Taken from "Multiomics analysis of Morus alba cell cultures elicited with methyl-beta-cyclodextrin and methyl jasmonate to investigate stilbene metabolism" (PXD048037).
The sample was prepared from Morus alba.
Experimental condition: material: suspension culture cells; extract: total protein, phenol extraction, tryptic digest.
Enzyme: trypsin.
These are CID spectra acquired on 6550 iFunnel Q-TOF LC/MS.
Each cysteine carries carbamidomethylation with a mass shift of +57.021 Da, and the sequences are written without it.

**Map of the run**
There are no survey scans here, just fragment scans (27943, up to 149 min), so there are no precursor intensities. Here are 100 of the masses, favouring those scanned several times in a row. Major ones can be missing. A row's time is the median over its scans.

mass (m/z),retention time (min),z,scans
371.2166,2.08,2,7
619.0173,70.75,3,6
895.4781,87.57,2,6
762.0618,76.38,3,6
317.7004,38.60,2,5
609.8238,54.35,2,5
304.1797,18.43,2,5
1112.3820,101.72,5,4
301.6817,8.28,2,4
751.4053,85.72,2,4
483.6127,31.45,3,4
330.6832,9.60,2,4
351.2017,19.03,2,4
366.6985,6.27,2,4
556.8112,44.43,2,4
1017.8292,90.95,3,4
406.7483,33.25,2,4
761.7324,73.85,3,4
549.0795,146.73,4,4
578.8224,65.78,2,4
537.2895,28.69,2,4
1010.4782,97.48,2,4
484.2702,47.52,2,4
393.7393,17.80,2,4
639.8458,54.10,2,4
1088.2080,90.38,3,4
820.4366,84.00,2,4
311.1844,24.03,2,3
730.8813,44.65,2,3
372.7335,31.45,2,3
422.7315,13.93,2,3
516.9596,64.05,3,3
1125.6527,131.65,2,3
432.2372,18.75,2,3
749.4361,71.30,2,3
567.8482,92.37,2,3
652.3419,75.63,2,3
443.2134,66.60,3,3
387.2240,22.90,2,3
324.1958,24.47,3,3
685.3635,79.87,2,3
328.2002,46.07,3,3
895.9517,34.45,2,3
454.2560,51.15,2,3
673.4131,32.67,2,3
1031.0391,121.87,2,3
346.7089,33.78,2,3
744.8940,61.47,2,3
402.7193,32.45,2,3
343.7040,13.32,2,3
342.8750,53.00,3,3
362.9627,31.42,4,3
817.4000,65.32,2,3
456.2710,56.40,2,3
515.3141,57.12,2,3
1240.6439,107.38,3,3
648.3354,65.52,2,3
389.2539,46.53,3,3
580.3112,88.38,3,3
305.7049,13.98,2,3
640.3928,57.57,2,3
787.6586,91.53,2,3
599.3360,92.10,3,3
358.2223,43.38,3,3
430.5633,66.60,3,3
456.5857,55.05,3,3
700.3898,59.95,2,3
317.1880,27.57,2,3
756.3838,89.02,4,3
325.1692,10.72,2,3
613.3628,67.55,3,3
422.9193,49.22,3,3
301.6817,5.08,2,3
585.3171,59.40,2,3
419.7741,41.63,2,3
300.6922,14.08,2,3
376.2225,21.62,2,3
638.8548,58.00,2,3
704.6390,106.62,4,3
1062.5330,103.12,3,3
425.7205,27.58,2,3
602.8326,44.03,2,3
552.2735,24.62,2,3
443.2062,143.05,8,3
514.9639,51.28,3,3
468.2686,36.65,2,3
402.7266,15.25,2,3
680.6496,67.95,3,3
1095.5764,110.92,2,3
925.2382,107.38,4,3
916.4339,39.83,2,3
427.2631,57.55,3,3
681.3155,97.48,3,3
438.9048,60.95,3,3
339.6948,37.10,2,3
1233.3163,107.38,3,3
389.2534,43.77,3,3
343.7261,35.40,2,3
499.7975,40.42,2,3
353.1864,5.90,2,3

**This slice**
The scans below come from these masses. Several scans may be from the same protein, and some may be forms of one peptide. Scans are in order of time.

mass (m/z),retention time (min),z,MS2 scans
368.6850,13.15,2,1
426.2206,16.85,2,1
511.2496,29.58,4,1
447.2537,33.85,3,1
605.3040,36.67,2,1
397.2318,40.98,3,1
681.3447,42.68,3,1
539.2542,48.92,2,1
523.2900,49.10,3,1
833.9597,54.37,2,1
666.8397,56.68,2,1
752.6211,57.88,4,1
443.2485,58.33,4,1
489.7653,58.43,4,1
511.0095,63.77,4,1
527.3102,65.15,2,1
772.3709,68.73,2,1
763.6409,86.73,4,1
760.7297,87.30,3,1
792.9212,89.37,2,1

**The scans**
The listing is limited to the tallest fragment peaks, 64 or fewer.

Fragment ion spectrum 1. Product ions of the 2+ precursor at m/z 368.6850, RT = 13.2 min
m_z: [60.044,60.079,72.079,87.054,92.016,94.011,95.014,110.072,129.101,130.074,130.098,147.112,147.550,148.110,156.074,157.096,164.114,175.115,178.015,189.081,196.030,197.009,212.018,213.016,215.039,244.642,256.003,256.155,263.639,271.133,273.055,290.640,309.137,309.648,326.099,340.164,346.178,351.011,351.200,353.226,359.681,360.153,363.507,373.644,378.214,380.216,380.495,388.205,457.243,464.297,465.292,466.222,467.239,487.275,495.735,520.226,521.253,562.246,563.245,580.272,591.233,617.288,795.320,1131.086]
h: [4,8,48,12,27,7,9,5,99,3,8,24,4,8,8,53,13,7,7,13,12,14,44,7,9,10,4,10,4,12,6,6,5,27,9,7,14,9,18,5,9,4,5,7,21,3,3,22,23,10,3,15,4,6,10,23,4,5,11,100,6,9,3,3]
Ions assigned: 147.112 y1 +K; 351.200 y3 +GF; 466.222 y4 +D; 580.272 y5 +N; 290.640 y5++; 157.096 b2 +GV; 271.133 b3 +N; 563.245 y5-NH3; 129.101 a2; 359.681 p-H2O++; 72.079 imm(V); 87.054 imm(N)
Proposed sequence: GVNDGFK (high)

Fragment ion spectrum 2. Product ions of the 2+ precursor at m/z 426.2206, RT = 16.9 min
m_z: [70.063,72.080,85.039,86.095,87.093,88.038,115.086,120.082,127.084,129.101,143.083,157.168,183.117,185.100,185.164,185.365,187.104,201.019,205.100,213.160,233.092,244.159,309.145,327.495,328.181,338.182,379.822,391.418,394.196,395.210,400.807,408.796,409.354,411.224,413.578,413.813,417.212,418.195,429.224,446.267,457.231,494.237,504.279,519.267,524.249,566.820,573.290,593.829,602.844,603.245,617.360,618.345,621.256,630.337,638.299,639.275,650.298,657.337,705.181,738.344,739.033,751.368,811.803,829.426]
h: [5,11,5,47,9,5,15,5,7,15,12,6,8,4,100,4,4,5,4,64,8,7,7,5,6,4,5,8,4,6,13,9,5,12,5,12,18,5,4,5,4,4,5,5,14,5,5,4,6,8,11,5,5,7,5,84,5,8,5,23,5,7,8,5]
Ions assigned: 338.182 y2 +YR; 395.210 y3 +G; 524.249 y4 +E; 639.275 y5 +D; 738.344 y6 +V; 213.160 b2 +LV; 457.231 b4 +DE; 621.256 y5-H2O; 185.164 a2; 417.212 p-H2O++; 72.080 imm(V); 86.095 imm(L/I)
Proposed sequence: LVDEGYR (high)

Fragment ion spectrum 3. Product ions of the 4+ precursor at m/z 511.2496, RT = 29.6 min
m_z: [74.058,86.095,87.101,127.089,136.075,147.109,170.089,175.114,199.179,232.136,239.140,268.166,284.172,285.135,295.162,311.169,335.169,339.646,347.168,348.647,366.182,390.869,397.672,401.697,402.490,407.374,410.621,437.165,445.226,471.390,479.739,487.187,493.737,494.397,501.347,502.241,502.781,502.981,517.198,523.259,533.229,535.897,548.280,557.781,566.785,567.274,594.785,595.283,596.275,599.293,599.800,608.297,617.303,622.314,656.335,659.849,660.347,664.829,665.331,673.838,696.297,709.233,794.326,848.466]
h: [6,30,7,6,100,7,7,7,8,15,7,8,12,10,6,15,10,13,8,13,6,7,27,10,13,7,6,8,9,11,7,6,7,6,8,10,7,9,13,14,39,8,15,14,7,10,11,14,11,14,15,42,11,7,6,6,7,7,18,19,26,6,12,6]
Ions assigned: 347.168 y3 +DGR; 533.229 y5 +GE; 696.297 y6 +Y; 348.647 y6++; 599.293 y11++; 366.182 b7++; 479.739 b10++ +GGL; 523.259 b11++ +S; 566.785 b12++ +S; 617.303 b13++ +T; 673.838 b14++ +L; 339.646 y6-H2O++; 557.781 b12-H2O++; 608.297 b13-H2O++; 664.829 b14-H2O++; 665.331 b14-NH3++; 86.095 imm(L/I); 136.075 imm(Y); 599.800 y11++ iso1
Proposed sequence: GVAHQHTGGLSSTLYGEDGR (moderate) or GVAHQHTGGISSTLYGEDGR (very low)
These differ only by I and L, which have the same mass.

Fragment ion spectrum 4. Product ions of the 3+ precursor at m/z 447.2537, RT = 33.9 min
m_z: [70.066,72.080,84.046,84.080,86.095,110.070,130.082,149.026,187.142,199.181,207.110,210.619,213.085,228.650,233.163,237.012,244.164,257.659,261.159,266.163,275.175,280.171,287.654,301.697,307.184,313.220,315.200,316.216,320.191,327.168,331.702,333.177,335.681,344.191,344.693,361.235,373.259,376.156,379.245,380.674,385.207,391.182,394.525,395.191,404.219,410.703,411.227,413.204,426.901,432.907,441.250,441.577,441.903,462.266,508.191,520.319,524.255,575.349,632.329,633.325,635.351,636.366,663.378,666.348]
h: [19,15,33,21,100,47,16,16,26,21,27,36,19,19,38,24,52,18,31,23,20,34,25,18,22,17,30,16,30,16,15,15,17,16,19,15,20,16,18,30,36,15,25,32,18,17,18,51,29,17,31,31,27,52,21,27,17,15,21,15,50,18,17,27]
Ions assigned: 373.259 y3 +VVR; 520.319 y4 +F; 635.351 y5 +D; 266.163 b2 +HK; 379.245 b3 +I; 361.235 b3-H2O; 280.171 b5-H2O++; 344.693 b6-NH3++; 441.250 p-H2O+++; 441.577 p-NH3+++; 327.168 int(PTQ); 70.066 imm(P); 72.080 imm(V); 84.080 imm(K-NH3); 86.095 imm(L/I); 110.070 imm(H)
Proposed sequence: HKIPTQDFVVR (very high)

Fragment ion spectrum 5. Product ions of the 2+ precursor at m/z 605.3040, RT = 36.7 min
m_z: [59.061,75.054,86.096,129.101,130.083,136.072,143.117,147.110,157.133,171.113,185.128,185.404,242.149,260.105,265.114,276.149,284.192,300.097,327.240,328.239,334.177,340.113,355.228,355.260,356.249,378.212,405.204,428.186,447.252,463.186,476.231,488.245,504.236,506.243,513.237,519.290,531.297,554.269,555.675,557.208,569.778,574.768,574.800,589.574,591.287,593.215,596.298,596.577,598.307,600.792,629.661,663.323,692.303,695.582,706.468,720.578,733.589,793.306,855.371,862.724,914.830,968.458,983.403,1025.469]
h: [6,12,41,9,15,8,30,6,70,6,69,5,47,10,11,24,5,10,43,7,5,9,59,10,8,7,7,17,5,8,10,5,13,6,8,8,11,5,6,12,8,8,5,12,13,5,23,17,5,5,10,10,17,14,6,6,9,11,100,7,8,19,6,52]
Ions assigned: 147.110 y1 +K; 276.149 y2 +E; 405.204 y3 +E; 476.231 y4 +A; 692.303 y6 +TD; 855.371 y7 +Y; 428.186 y7++; 968.458 y8 +I; 1025.469 y9 +G; 513.237 y9++; 569.778 y10++ +L; 185.128 b2 +AL; 242.149 b3 +G; 355.228 b4 +I; 129.101 y1-H2O; 130.083 y1-NH3; 504.236 y9-H2O++; 157.133 a2; 596.298 p-H2O++; 143.117 int(LG-CO); 171.113 int(LG); 265.114 int(YT); 284.192 int(LGI); 86.096 imm(L/I); 136.072 imm(Y)
Proposed sequence: ALGIYTDAEEK (very high)

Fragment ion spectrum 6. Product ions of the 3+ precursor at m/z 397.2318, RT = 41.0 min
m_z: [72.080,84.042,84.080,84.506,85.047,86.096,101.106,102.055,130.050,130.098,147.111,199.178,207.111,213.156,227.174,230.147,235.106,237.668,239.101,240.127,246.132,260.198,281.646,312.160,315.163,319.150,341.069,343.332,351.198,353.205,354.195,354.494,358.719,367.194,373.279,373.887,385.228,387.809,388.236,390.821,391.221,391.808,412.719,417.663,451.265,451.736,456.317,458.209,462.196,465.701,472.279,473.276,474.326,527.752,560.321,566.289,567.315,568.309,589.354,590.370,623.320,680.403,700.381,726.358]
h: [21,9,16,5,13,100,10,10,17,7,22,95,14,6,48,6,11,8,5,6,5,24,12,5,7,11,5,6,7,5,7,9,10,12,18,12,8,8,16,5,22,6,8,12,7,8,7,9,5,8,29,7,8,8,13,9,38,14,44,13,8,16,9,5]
Ions assigned: 147.111 y1 +K; 260.198 y2 +L; 373.279 y3 +L; 474.326 y4 +T; 237.668 y4++; 589.354 y5 +D; 230.147 b2 +KT; 472.279 b4 +EL; 456.317 y4-H2O; 700.381 y6-H2O; 101.106 a1; 391.221 p-H2O+++; 84.080 imm(K-NH3); 86.096 imm(L/I); 102.055 imm(E)
Proposed sequence: KTELEDTLLK (high)

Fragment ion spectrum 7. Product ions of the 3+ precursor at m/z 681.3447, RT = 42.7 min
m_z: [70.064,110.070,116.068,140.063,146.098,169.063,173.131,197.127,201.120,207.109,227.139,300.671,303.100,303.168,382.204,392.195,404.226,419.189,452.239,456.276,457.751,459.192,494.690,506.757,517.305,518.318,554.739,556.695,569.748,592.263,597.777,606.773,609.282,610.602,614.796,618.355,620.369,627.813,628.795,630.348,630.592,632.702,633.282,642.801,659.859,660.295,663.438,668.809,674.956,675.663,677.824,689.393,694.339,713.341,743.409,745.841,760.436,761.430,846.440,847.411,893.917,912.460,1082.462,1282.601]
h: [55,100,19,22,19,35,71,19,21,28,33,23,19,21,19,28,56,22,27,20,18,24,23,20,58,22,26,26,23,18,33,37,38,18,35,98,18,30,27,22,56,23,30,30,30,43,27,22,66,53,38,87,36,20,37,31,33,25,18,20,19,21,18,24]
Ions assigned: 404.226 y3 +TQR; 517.305 y4 +I; 618.355 y5 +T; 689.393 y6 +A; 760.436 y7 +A; 201.120 b2 +SL; 1282.601 b12; 743.409 y7-NH3; 457.751 y9-H2O++; 912.460 y17-H2O++; 597.777 b11-NH3++; 633.282 b12-NH3++; 668.809 b13-NH3++; 173.131 a2; 675.663 p-NH3+++; 110.070 imm(H)
Proposed sequence: SLEELHAQSDTAAATITQR (high)

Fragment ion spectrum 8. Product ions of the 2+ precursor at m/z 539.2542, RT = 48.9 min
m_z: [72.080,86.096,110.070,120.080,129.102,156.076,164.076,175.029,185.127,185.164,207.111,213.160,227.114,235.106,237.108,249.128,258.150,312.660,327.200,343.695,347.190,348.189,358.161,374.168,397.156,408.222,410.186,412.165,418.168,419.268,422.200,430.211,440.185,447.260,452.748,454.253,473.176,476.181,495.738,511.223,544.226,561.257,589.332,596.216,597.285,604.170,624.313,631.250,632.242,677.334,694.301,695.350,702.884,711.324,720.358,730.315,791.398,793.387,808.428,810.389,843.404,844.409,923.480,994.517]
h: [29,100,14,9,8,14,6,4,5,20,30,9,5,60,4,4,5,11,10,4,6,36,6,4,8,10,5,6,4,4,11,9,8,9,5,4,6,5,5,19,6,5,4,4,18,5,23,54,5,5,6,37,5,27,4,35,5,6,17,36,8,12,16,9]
Ions assigned: 156.076 y1 +H; 227.114 y2 +A; 358.161 y3 +M; 473.176 y4 +D; 544.226 y5 +A; 631.250 y6 +S; 730.315 y7 +V; 843.404 y8 +L; 422.200 y8++; 495.738 y9++ +F; 235.106 b2 +SF; 348.189 b3 +L; 447.260 b4 +V; 720.358 b7 +SAD; 207.111 a2; 419.268 a4; 185.164 int(LV-CO); 213.160 int(LV); 72.080 imm(V); 86.096 imm(L/I); 110.070 imm(H); 120.080 imm(F)
Proposed sequence: SFLVSADMAH (very high)

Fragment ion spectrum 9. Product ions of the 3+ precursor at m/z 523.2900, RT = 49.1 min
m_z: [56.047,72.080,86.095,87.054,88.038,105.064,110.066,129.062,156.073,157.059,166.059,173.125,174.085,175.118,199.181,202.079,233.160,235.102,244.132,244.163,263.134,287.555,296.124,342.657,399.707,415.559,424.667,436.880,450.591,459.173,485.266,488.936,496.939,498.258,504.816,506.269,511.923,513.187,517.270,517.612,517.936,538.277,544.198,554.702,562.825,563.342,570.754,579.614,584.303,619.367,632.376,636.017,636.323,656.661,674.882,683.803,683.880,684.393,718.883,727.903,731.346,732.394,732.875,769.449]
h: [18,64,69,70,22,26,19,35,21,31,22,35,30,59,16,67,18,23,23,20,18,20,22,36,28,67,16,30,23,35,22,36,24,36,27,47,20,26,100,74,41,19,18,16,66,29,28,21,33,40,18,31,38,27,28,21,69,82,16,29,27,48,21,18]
Ions assigned: 175.118 y1 +R; 632.376 y5; 562.825 y9++; 619.367 y10++ +L; 683.880 y11++ +E; 202.079 b2 +NS; 674.882 y11-H2O++; 718.883 y12-NH3++; 87.054 a1; 174.085 a2; 517.612 p-NH3+++; 86.095 imm(L/I)
Proposed sequence: NSELELLHESLKR (high)

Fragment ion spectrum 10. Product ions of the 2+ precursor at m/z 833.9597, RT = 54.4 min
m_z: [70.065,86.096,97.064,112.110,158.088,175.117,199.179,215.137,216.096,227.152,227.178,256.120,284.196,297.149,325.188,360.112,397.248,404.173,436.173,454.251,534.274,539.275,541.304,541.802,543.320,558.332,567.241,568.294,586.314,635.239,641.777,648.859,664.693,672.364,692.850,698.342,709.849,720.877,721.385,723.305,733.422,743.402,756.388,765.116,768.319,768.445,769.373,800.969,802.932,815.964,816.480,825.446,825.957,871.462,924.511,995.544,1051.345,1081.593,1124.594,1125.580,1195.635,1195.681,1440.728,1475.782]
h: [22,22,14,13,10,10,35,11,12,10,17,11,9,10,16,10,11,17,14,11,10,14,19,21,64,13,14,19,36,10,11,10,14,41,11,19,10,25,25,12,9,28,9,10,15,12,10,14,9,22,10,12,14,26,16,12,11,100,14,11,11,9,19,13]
Ions assigned: 175.117 y1 +R; 543.320 y5; 672.364 y6 +E; 743.402 y7 +A; 871.462 y8 +Q; 1081.593 y10 +PL; 541.304 y10++; 1195.635 y11 +N; 648.859 y12++ +T; 1440.728 y14 +GS; 720.877 y14++; 227.178 b2 +LI; 284.196 b3 +G; 586.314 b6 +STN; 924.511 b9 +PLQ; 995.544 b10 +A; 1124.594 b11 +E; 1475.782 b15-NH3; 199.179 a2; 825.446 p-NH3++; 215.137 int(TI); 216.096 int(TN); 325.188 int(NPL); 70.065 imm(P); 86.096 imm(L/I); 541.802 y10++ iso1
Proposed sequence: LIGSTNPLQAEPGTIR (very high)

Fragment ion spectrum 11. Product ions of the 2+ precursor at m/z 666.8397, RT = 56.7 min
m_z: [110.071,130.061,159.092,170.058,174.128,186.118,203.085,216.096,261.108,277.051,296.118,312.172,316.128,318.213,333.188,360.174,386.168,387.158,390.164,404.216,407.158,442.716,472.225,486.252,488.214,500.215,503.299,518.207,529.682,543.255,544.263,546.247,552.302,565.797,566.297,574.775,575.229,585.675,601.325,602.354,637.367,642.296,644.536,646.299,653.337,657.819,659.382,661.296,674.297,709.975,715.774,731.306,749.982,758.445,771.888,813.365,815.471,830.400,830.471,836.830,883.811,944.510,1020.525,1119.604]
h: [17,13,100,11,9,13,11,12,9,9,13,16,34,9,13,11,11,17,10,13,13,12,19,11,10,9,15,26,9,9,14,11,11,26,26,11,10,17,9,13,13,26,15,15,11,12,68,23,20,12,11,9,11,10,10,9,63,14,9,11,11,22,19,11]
Ions assigned: 333.188 y3 +SAR; 503.299 y5 +VA; 602.354 y6 +V; 659.382 y7 +G; 758.445 y8 +V; 815.471 y9 +G; 944.510 y10 +E; 565.797 y11++ +W; 601.325 y12++ +A; 203.085 b2 +MA; 518.207 b4 +WE; 575.229 b5 +G; 674.297 b6 +V; 731.306 b7 +G; 830.400 b8 +V; 646.299 a6; 316.128 int(WE); 159.092 imm(W); 566.297 y11++ iso1
Proposed sequence: MAWEGVGVVASAR (very high)

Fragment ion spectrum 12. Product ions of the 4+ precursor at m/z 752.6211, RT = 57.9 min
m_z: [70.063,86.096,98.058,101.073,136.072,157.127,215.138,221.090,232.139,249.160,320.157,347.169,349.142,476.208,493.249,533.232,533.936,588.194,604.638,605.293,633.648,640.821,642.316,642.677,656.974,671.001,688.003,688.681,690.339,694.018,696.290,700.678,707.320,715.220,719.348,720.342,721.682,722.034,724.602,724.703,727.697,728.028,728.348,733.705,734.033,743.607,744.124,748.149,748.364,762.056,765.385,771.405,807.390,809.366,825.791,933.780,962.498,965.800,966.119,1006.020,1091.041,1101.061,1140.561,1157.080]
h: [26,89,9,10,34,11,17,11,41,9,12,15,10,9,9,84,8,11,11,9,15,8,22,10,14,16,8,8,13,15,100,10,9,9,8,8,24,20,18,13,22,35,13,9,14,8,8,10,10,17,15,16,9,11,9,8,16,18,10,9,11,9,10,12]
Ions assigned: 232.139 y2 +GR; 347.169 y3 +D; 476.208 y4 +E; 533.232 y5 +G; 696.290 y6 +Y; 809.366 y7 +L; 605.293 b6; 962.498 b19++; 1006.020 b20++ +S; 671.001 b20+++; 733.705 b22+++ +ST; 771.405 b23+++ +L; 1091.041 b22-H2O++; 748.364 p-NH3++++; 215.138 int(TL); 221.090 int(GY); 70.063 imm(P); 86.096 imm(L/I); 734.033 b22+++ iso1
Proposed sequence: IPSSGYVVYGVAHQHTGGISSTLYGEDGR (high)

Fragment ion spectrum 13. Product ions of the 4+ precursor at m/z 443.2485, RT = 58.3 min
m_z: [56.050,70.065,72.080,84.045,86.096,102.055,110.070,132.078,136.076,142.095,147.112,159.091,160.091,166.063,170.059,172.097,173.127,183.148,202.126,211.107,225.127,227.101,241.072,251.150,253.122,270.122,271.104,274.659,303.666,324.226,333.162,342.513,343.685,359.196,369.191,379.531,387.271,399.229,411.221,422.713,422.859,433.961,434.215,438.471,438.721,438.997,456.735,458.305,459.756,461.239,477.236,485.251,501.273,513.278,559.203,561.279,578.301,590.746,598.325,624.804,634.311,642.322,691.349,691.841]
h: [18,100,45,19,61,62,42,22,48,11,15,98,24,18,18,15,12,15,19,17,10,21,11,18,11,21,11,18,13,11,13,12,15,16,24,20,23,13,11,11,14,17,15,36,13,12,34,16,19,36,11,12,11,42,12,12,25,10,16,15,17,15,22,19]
Ions assigned: -
Proposed sequence: not identified

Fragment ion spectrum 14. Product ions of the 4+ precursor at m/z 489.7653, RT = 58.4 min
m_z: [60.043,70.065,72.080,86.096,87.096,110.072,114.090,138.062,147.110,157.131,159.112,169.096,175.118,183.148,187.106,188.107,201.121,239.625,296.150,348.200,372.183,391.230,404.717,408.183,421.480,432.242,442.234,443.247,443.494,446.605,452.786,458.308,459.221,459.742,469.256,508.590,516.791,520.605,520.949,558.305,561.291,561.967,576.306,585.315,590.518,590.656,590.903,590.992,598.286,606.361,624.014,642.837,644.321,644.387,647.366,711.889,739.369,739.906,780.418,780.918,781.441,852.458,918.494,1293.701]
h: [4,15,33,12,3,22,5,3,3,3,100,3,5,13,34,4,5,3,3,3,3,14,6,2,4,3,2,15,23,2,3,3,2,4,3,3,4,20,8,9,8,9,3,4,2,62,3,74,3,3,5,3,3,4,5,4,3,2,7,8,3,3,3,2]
Ions assigned: 175.118 y1 +R; 458.308 y4 +ALV; 644.387 y5 +W; 781.441 y6 +H; 391.230 y6++; 918.494 y7 +H; 1293.701 y10 +VYL; 647.366 y10++; 711.889 y11++ +E; 780.418 y12++ +H; 520.605 y12+++; 558.305 y13+++ +L; 590.656 y14+++ +P; 443.247 y14++++; 187.106 b2 +SV; 169.096 b2-H2O; 60.043 a1; 159.112 a2; 348.200 int(PLH); 70.065 imm(P); 72.080 imm(V); 86.096 imm(L/I); 110.072 imm(H); 188.107 b2 iso1; 443.494 y14++++ iso1; 590.992 y14+++ iso1; 780.918 y12++ iso1
Proposed sequence: SVPLHEVYLHHWALVR (high)

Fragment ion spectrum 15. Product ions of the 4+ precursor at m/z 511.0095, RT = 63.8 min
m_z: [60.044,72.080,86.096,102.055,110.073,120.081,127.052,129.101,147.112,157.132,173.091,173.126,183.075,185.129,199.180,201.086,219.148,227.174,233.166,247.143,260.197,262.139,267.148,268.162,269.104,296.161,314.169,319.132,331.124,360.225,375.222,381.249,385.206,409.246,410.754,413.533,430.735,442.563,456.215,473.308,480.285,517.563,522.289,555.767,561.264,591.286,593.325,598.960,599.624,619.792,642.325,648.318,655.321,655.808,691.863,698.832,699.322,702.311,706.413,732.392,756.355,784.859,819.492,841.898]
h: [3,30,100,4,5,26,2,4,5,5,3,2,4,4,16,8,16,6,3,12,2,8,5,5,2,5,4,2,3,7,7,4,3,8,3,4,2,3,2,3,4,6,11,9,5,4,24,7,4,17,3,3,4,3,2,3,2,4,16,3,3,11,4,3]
Ions assigned: 702.311 y5; 555.767 y9++; 591.286 y10++ +A; 619.792 y11++ +G; 413.533 y11+++; 655.321 y12++ +A; 698.832 y13++ +S; 756.355 y14++ +D; 784.859 y15++ +G; 561.264 y16+++ +L; 598.960 y17+++ +L; 247.143 b2 +VF; 360.225 b3 +L; 473.308 b4 +L; 732.392 b7 +GDS; 219.148 a2; 157.132 int(IA-CO); 185.129 int(IA); 199.180 int(LL-CO); 227.174 int(LL); 269.104 int(HM); 331.124 int(GDSA); 60.044 imm(S); 72.080 imm(V); 86.096 imm(L/I); 110.073 imm(H); 120.081 imm(F)
Proposed sequence: VFLLGDSAGASIAHHMVCR (very high)

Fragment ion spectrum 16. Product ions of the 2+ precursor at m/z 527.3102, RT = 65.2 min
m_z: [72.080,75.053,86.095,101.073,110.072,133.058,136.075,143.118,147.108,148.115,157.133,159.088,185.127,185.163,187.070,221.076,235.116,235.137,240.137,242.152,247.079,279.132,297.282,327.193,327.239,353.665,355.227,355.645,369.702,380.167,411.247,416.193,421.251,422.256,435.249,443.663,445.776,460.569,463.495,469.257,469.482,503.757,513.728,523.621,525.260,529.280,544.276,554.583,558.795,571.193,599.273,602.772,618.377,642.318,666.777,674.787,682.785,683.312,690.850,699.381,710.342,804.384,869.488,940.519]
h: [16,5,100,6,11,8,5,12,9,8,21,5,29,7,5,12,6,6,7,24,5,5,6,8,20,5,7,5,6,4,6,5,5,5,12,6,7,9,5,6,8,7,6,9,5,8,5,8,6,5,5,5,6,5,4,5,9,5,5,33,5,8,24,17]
Ions assigned: 279.132 y2 +PY; 416.193 y3 +H; 529.280 y4 +I; 699.381 y6 +GL; 869.488 y8 +GI; 435.249 y8++; 940.519 y9 +A; 185.127 b2 +IA; 242.152 b3 +G; 355.227 b4 +I; 157.133 a2; 327.239 a4; 86.095 imm(L/I); 110.072 imm(H); 136.075 imm(Y)
Proposed sequence: IAGIGLIHPY (very high)

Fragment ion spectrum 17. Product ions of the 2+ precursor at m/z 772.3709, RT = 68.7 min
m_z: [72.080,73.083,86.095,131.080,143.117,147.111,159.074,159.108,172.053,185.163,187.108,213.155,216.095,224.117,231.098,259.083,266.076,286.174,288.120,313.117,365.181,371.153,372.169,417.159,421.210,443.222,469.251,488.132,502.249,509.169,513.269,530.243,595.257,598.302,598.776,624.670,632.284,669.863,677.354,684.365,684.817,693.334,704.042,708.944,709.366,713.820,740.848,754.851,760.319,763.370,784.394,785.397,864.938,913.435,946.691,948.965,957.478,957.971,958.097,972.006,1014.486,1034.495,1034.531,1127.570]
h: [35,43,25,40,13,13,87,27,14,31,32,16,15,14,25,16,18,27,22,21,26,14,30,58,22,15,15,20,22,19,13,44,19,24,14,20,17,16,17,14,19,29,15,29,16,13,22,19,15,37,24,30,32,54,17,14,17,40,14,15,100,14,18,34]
Ions assigned: 469.251 y3 +FFR; 598.302 y4 +E; 784.394 y6 +SV; 913.435 y7 +E; 1014.486 y8 +T; 1127.570 y9 +L; 693.334 y11++ +EE; 159.074 b2 +SA; 288.120 b3 +E; 417.159 b4 +E; 530.243 b5 +L; 684.817 y11-NH3++; 131.080 a2; 502.249 a5; 763.370 p-H2O++; 187.108 int(SV); 231.098 int(TE); 72.080 imm(V); 86.095 imm(L/I)
Proposed sequence: SAEELTESVEFFR (very high)

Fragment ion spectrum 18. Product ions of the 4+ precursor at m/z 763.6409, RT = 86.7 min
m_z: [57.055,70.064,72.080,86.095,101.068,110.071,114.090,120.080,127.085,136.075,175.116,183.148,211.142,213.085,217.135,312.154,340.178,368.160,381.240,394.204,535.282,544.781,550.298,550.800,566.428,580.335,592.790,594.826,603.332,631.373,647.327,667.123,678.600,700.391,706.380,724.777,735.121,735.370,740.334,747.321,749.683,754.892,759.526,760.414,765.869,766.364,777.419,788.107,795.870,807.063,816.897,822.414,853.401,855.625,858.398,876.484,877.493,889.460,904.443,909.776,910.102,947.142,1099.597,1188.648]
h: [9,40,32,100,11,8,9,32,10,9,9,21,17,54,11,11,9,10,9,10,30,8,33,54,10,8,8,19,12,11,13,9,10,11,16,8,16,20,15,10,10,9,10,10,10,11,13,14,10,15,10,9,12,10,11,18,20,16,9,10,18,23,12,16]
Ions assigned: 175.116 y1 +R; 535.282 y9++; 592.790 y10++ +D; 765.869 y14++; 822.414 y15++ +I; 947.142 y26+++; 211.142 b2 +LP; 760.414 b14++; 183.148 a2; 312.154 int(DPV); 70.064 imm(P); 72.080 imm(V); 86.095 imm(L/I); 110.071 imm(H); 120.080 imm(F); 136.075 imm(Y); 766.364 y14++ iso1
Proposed sequence: LPLAVYFHGGGFFISSTADPVYHNGLNR picked at isotope +2 (low)

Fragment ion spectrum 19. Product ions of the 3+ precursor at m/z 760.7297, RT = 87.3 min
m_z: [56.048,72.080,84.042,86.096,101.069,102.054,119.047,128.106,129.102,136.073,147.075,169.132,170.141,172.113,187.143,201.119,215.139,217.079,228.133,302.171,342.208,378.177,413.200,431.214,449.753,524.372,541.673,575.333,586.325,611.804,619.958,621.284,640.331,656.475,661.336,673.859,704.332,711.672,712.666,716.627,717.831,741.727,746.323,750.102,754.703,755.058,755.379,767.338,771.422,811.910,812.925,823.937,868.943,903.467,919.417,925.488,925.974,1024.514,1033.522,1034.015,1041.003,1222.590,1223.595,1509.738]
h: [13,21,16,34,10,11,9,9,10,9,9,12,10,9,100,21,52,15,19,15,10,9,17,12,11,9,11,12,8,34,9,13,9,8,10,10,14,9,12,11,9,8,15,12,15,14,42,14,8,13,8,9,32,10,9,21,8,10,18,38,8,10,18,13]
Ions assigned: 1024.514 y8; 1222.590 y10 +PT; 611.804 y10++; 661.336 y11++ +V; 1509.738 y13 +TS; 755.379 y13++; 811.910 y14++ +I; 868.943 y15++ +N; 925.488 y16++ +L; 1033.522 y18++ +SE; 215.139 b2 +TL; 302.171 b3 +S; 431.214 b4 +E; 771.422 b7 +LNI; 129.102 y1-H2O; 413.200 b4-H2O; 640.331 b6-H2O; 187.143 a2; 755.058 p-NH3+++; 228.133 int(LN); 72.080 imm(V); 86.096 imm(L/I); 101.069 imm(Q); 102.054 imm(E); 1034.015 y18++ iso1
Proposed sequence: TLSELNITSVPTFHFFQNGK (high)

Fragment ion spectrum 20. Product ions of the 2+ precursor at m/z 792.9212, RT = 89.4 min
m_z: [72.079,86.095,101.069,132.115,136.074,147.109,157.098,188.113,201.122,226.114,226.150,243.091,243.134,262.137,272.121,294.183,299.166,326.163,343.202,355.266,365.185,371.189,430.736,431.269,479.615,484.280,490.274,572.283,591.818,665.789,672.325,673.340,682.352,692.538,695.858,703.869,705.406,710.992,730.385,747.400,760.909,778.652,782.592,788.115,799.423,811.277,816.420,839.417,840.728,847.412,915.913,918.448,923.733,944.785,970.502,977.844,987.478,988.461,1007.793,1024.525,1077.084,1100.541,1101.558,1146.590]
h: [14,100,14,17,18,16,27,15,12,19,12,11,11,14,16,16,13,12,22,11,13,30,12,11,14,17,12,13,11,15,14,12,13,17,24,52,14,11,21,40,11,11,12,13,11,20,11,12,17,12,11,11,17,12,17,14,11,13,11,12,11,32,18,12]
Ions assigned: 294.183 y2 +FK; 672.325 y6; 987.478 y9 +DSI; 1100.541 y10 +L; 157.098 b2 +GV; 272.121 b3 +D; 371.189 b4 +V; 484.280 b5 +I; 799.423 b8 +LDS; 72.079 imm(V); 86.095 imm(L/I); 136.074 imm(Y)
Proposed sequence: GVDVILDSIGASYFK picked at isotope +1 (very high)

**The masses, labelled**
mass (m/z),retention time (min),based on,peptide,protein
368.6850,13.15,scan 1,GVNDGFK,Aspartyl aminopeptidase (W9S8L4)
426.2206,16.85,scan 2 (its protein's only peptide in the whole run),LVDEGYR,Acid phosphatase 1 (W9QWY6) (rests on one peptide)
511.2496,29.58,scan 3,GVAHQHTGGLSSTLYGEDGR (I or L uncertain),Stress up-regulated Nod 19 protein (W9RZ49)
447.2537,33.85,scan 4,HKIPTQDFVVR,Aspartyl aminopeptidase (W9S8L4)
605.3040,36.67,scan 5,ALGIYTDAEEK,CHI
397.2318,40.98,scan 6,KTELEDTLLK,Uncharacterized protein (W9R374)
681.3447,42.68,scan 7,SLEELHAQSDTAAATITQR,Uncharacterized protein (W9R374)
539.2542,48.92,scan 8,SFLVSADMAH,Aspartyl aminopeptidase (W9S8L4)
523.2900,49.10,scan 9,NSELELLHESLKR,Uncharacterized protein (W9R374)
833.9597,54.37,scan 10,LIGSTNPLQAEPGTIR,Nucleoside diphosphate kinase (W9SFA4)
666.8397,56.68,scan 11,MAWEGVGVVASAR,Nucleoside diphosphate kinase (W9SFA4)
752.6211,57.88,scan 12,IPSSGYVVYGVAHQHTGGISSTLYGEDGR,a variant or close relative of Stress up-regulated Nod 19 protein (W9RZ49)
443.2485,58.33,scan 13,unassigned,-
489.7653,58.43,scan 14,SVPLHEVYLHHWALVR,Stress up-regulated Nod 19 protein (W9RZ49)
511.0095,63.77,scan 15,VFLLGDSAGASIAHHMVCR,Putative carboxylesterase 2 (W9QXL6)
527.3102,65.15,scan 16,IAGIGLIHPY,Putative carboxylesterase 2 (W9QXL6)
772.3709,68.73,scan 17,SAEELTESVEFFR,CHI
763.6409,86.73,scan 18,LPLAVYFHGGGFFISSTADPVYHNGLNR picked at isotope +2 (uncertain),"Putative carboxylesterase 2 (W9QXL6), if the peptide is right"
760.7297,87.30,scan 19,TLSELNITSVPTFHFFQNGK,Thioredoxin O1 (W9R4T1)
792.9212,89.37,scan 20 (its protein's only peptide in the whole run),GVDVILDSIGASYFK picked at isotope +1,Quinone oxidoreductase PIG3 (W9RDH2) (rests on one peptide)

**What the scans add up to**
- Scans 1, 4 and 8: 3 peptides of Aspartyl aminopeptidase (L484_002684, W9S8L4, Morus notabilis). These scans cover residues 190-196, 372-381 and 430-440 of its 507 residues.
- Scans 3, 12 and 14: 3 peptides of Stress up-regulated Nod 19 protein (L484_011611, W9RZ49, Morus notabilis) or of its close relatives.
- Scans 5 and 17: 2 peptides of Chalcone-flavonone isomerase family protein (CHI, I4CHN2, Morus alba). These scans cover residues 71-83 and 121-131 of its 219 residues.
- Scans 6, 7 and 9: 3 peptides of Uncharacterized protein (L484_009331, W9R374, Morus notabilis). These scans cover residues 461-479, 795-807 and 1013-1022 of its 1381 residues.
- Scans 10 and 11: 2 peptides of Nucleoside diphosphate kinase (L484_006917, W9SFA4, Morus notabilis). These scans cover residues 159-171 and 173-188 of its 235 residues.
- Scans 15 and 16: 2 peptides of Putative carboxylesterase 2 (L484_003376, W9QXL6, Morus notabilis). These scans cover residues 158-176 and 190-199 of its 323 residues. Scan 18 may belong here too.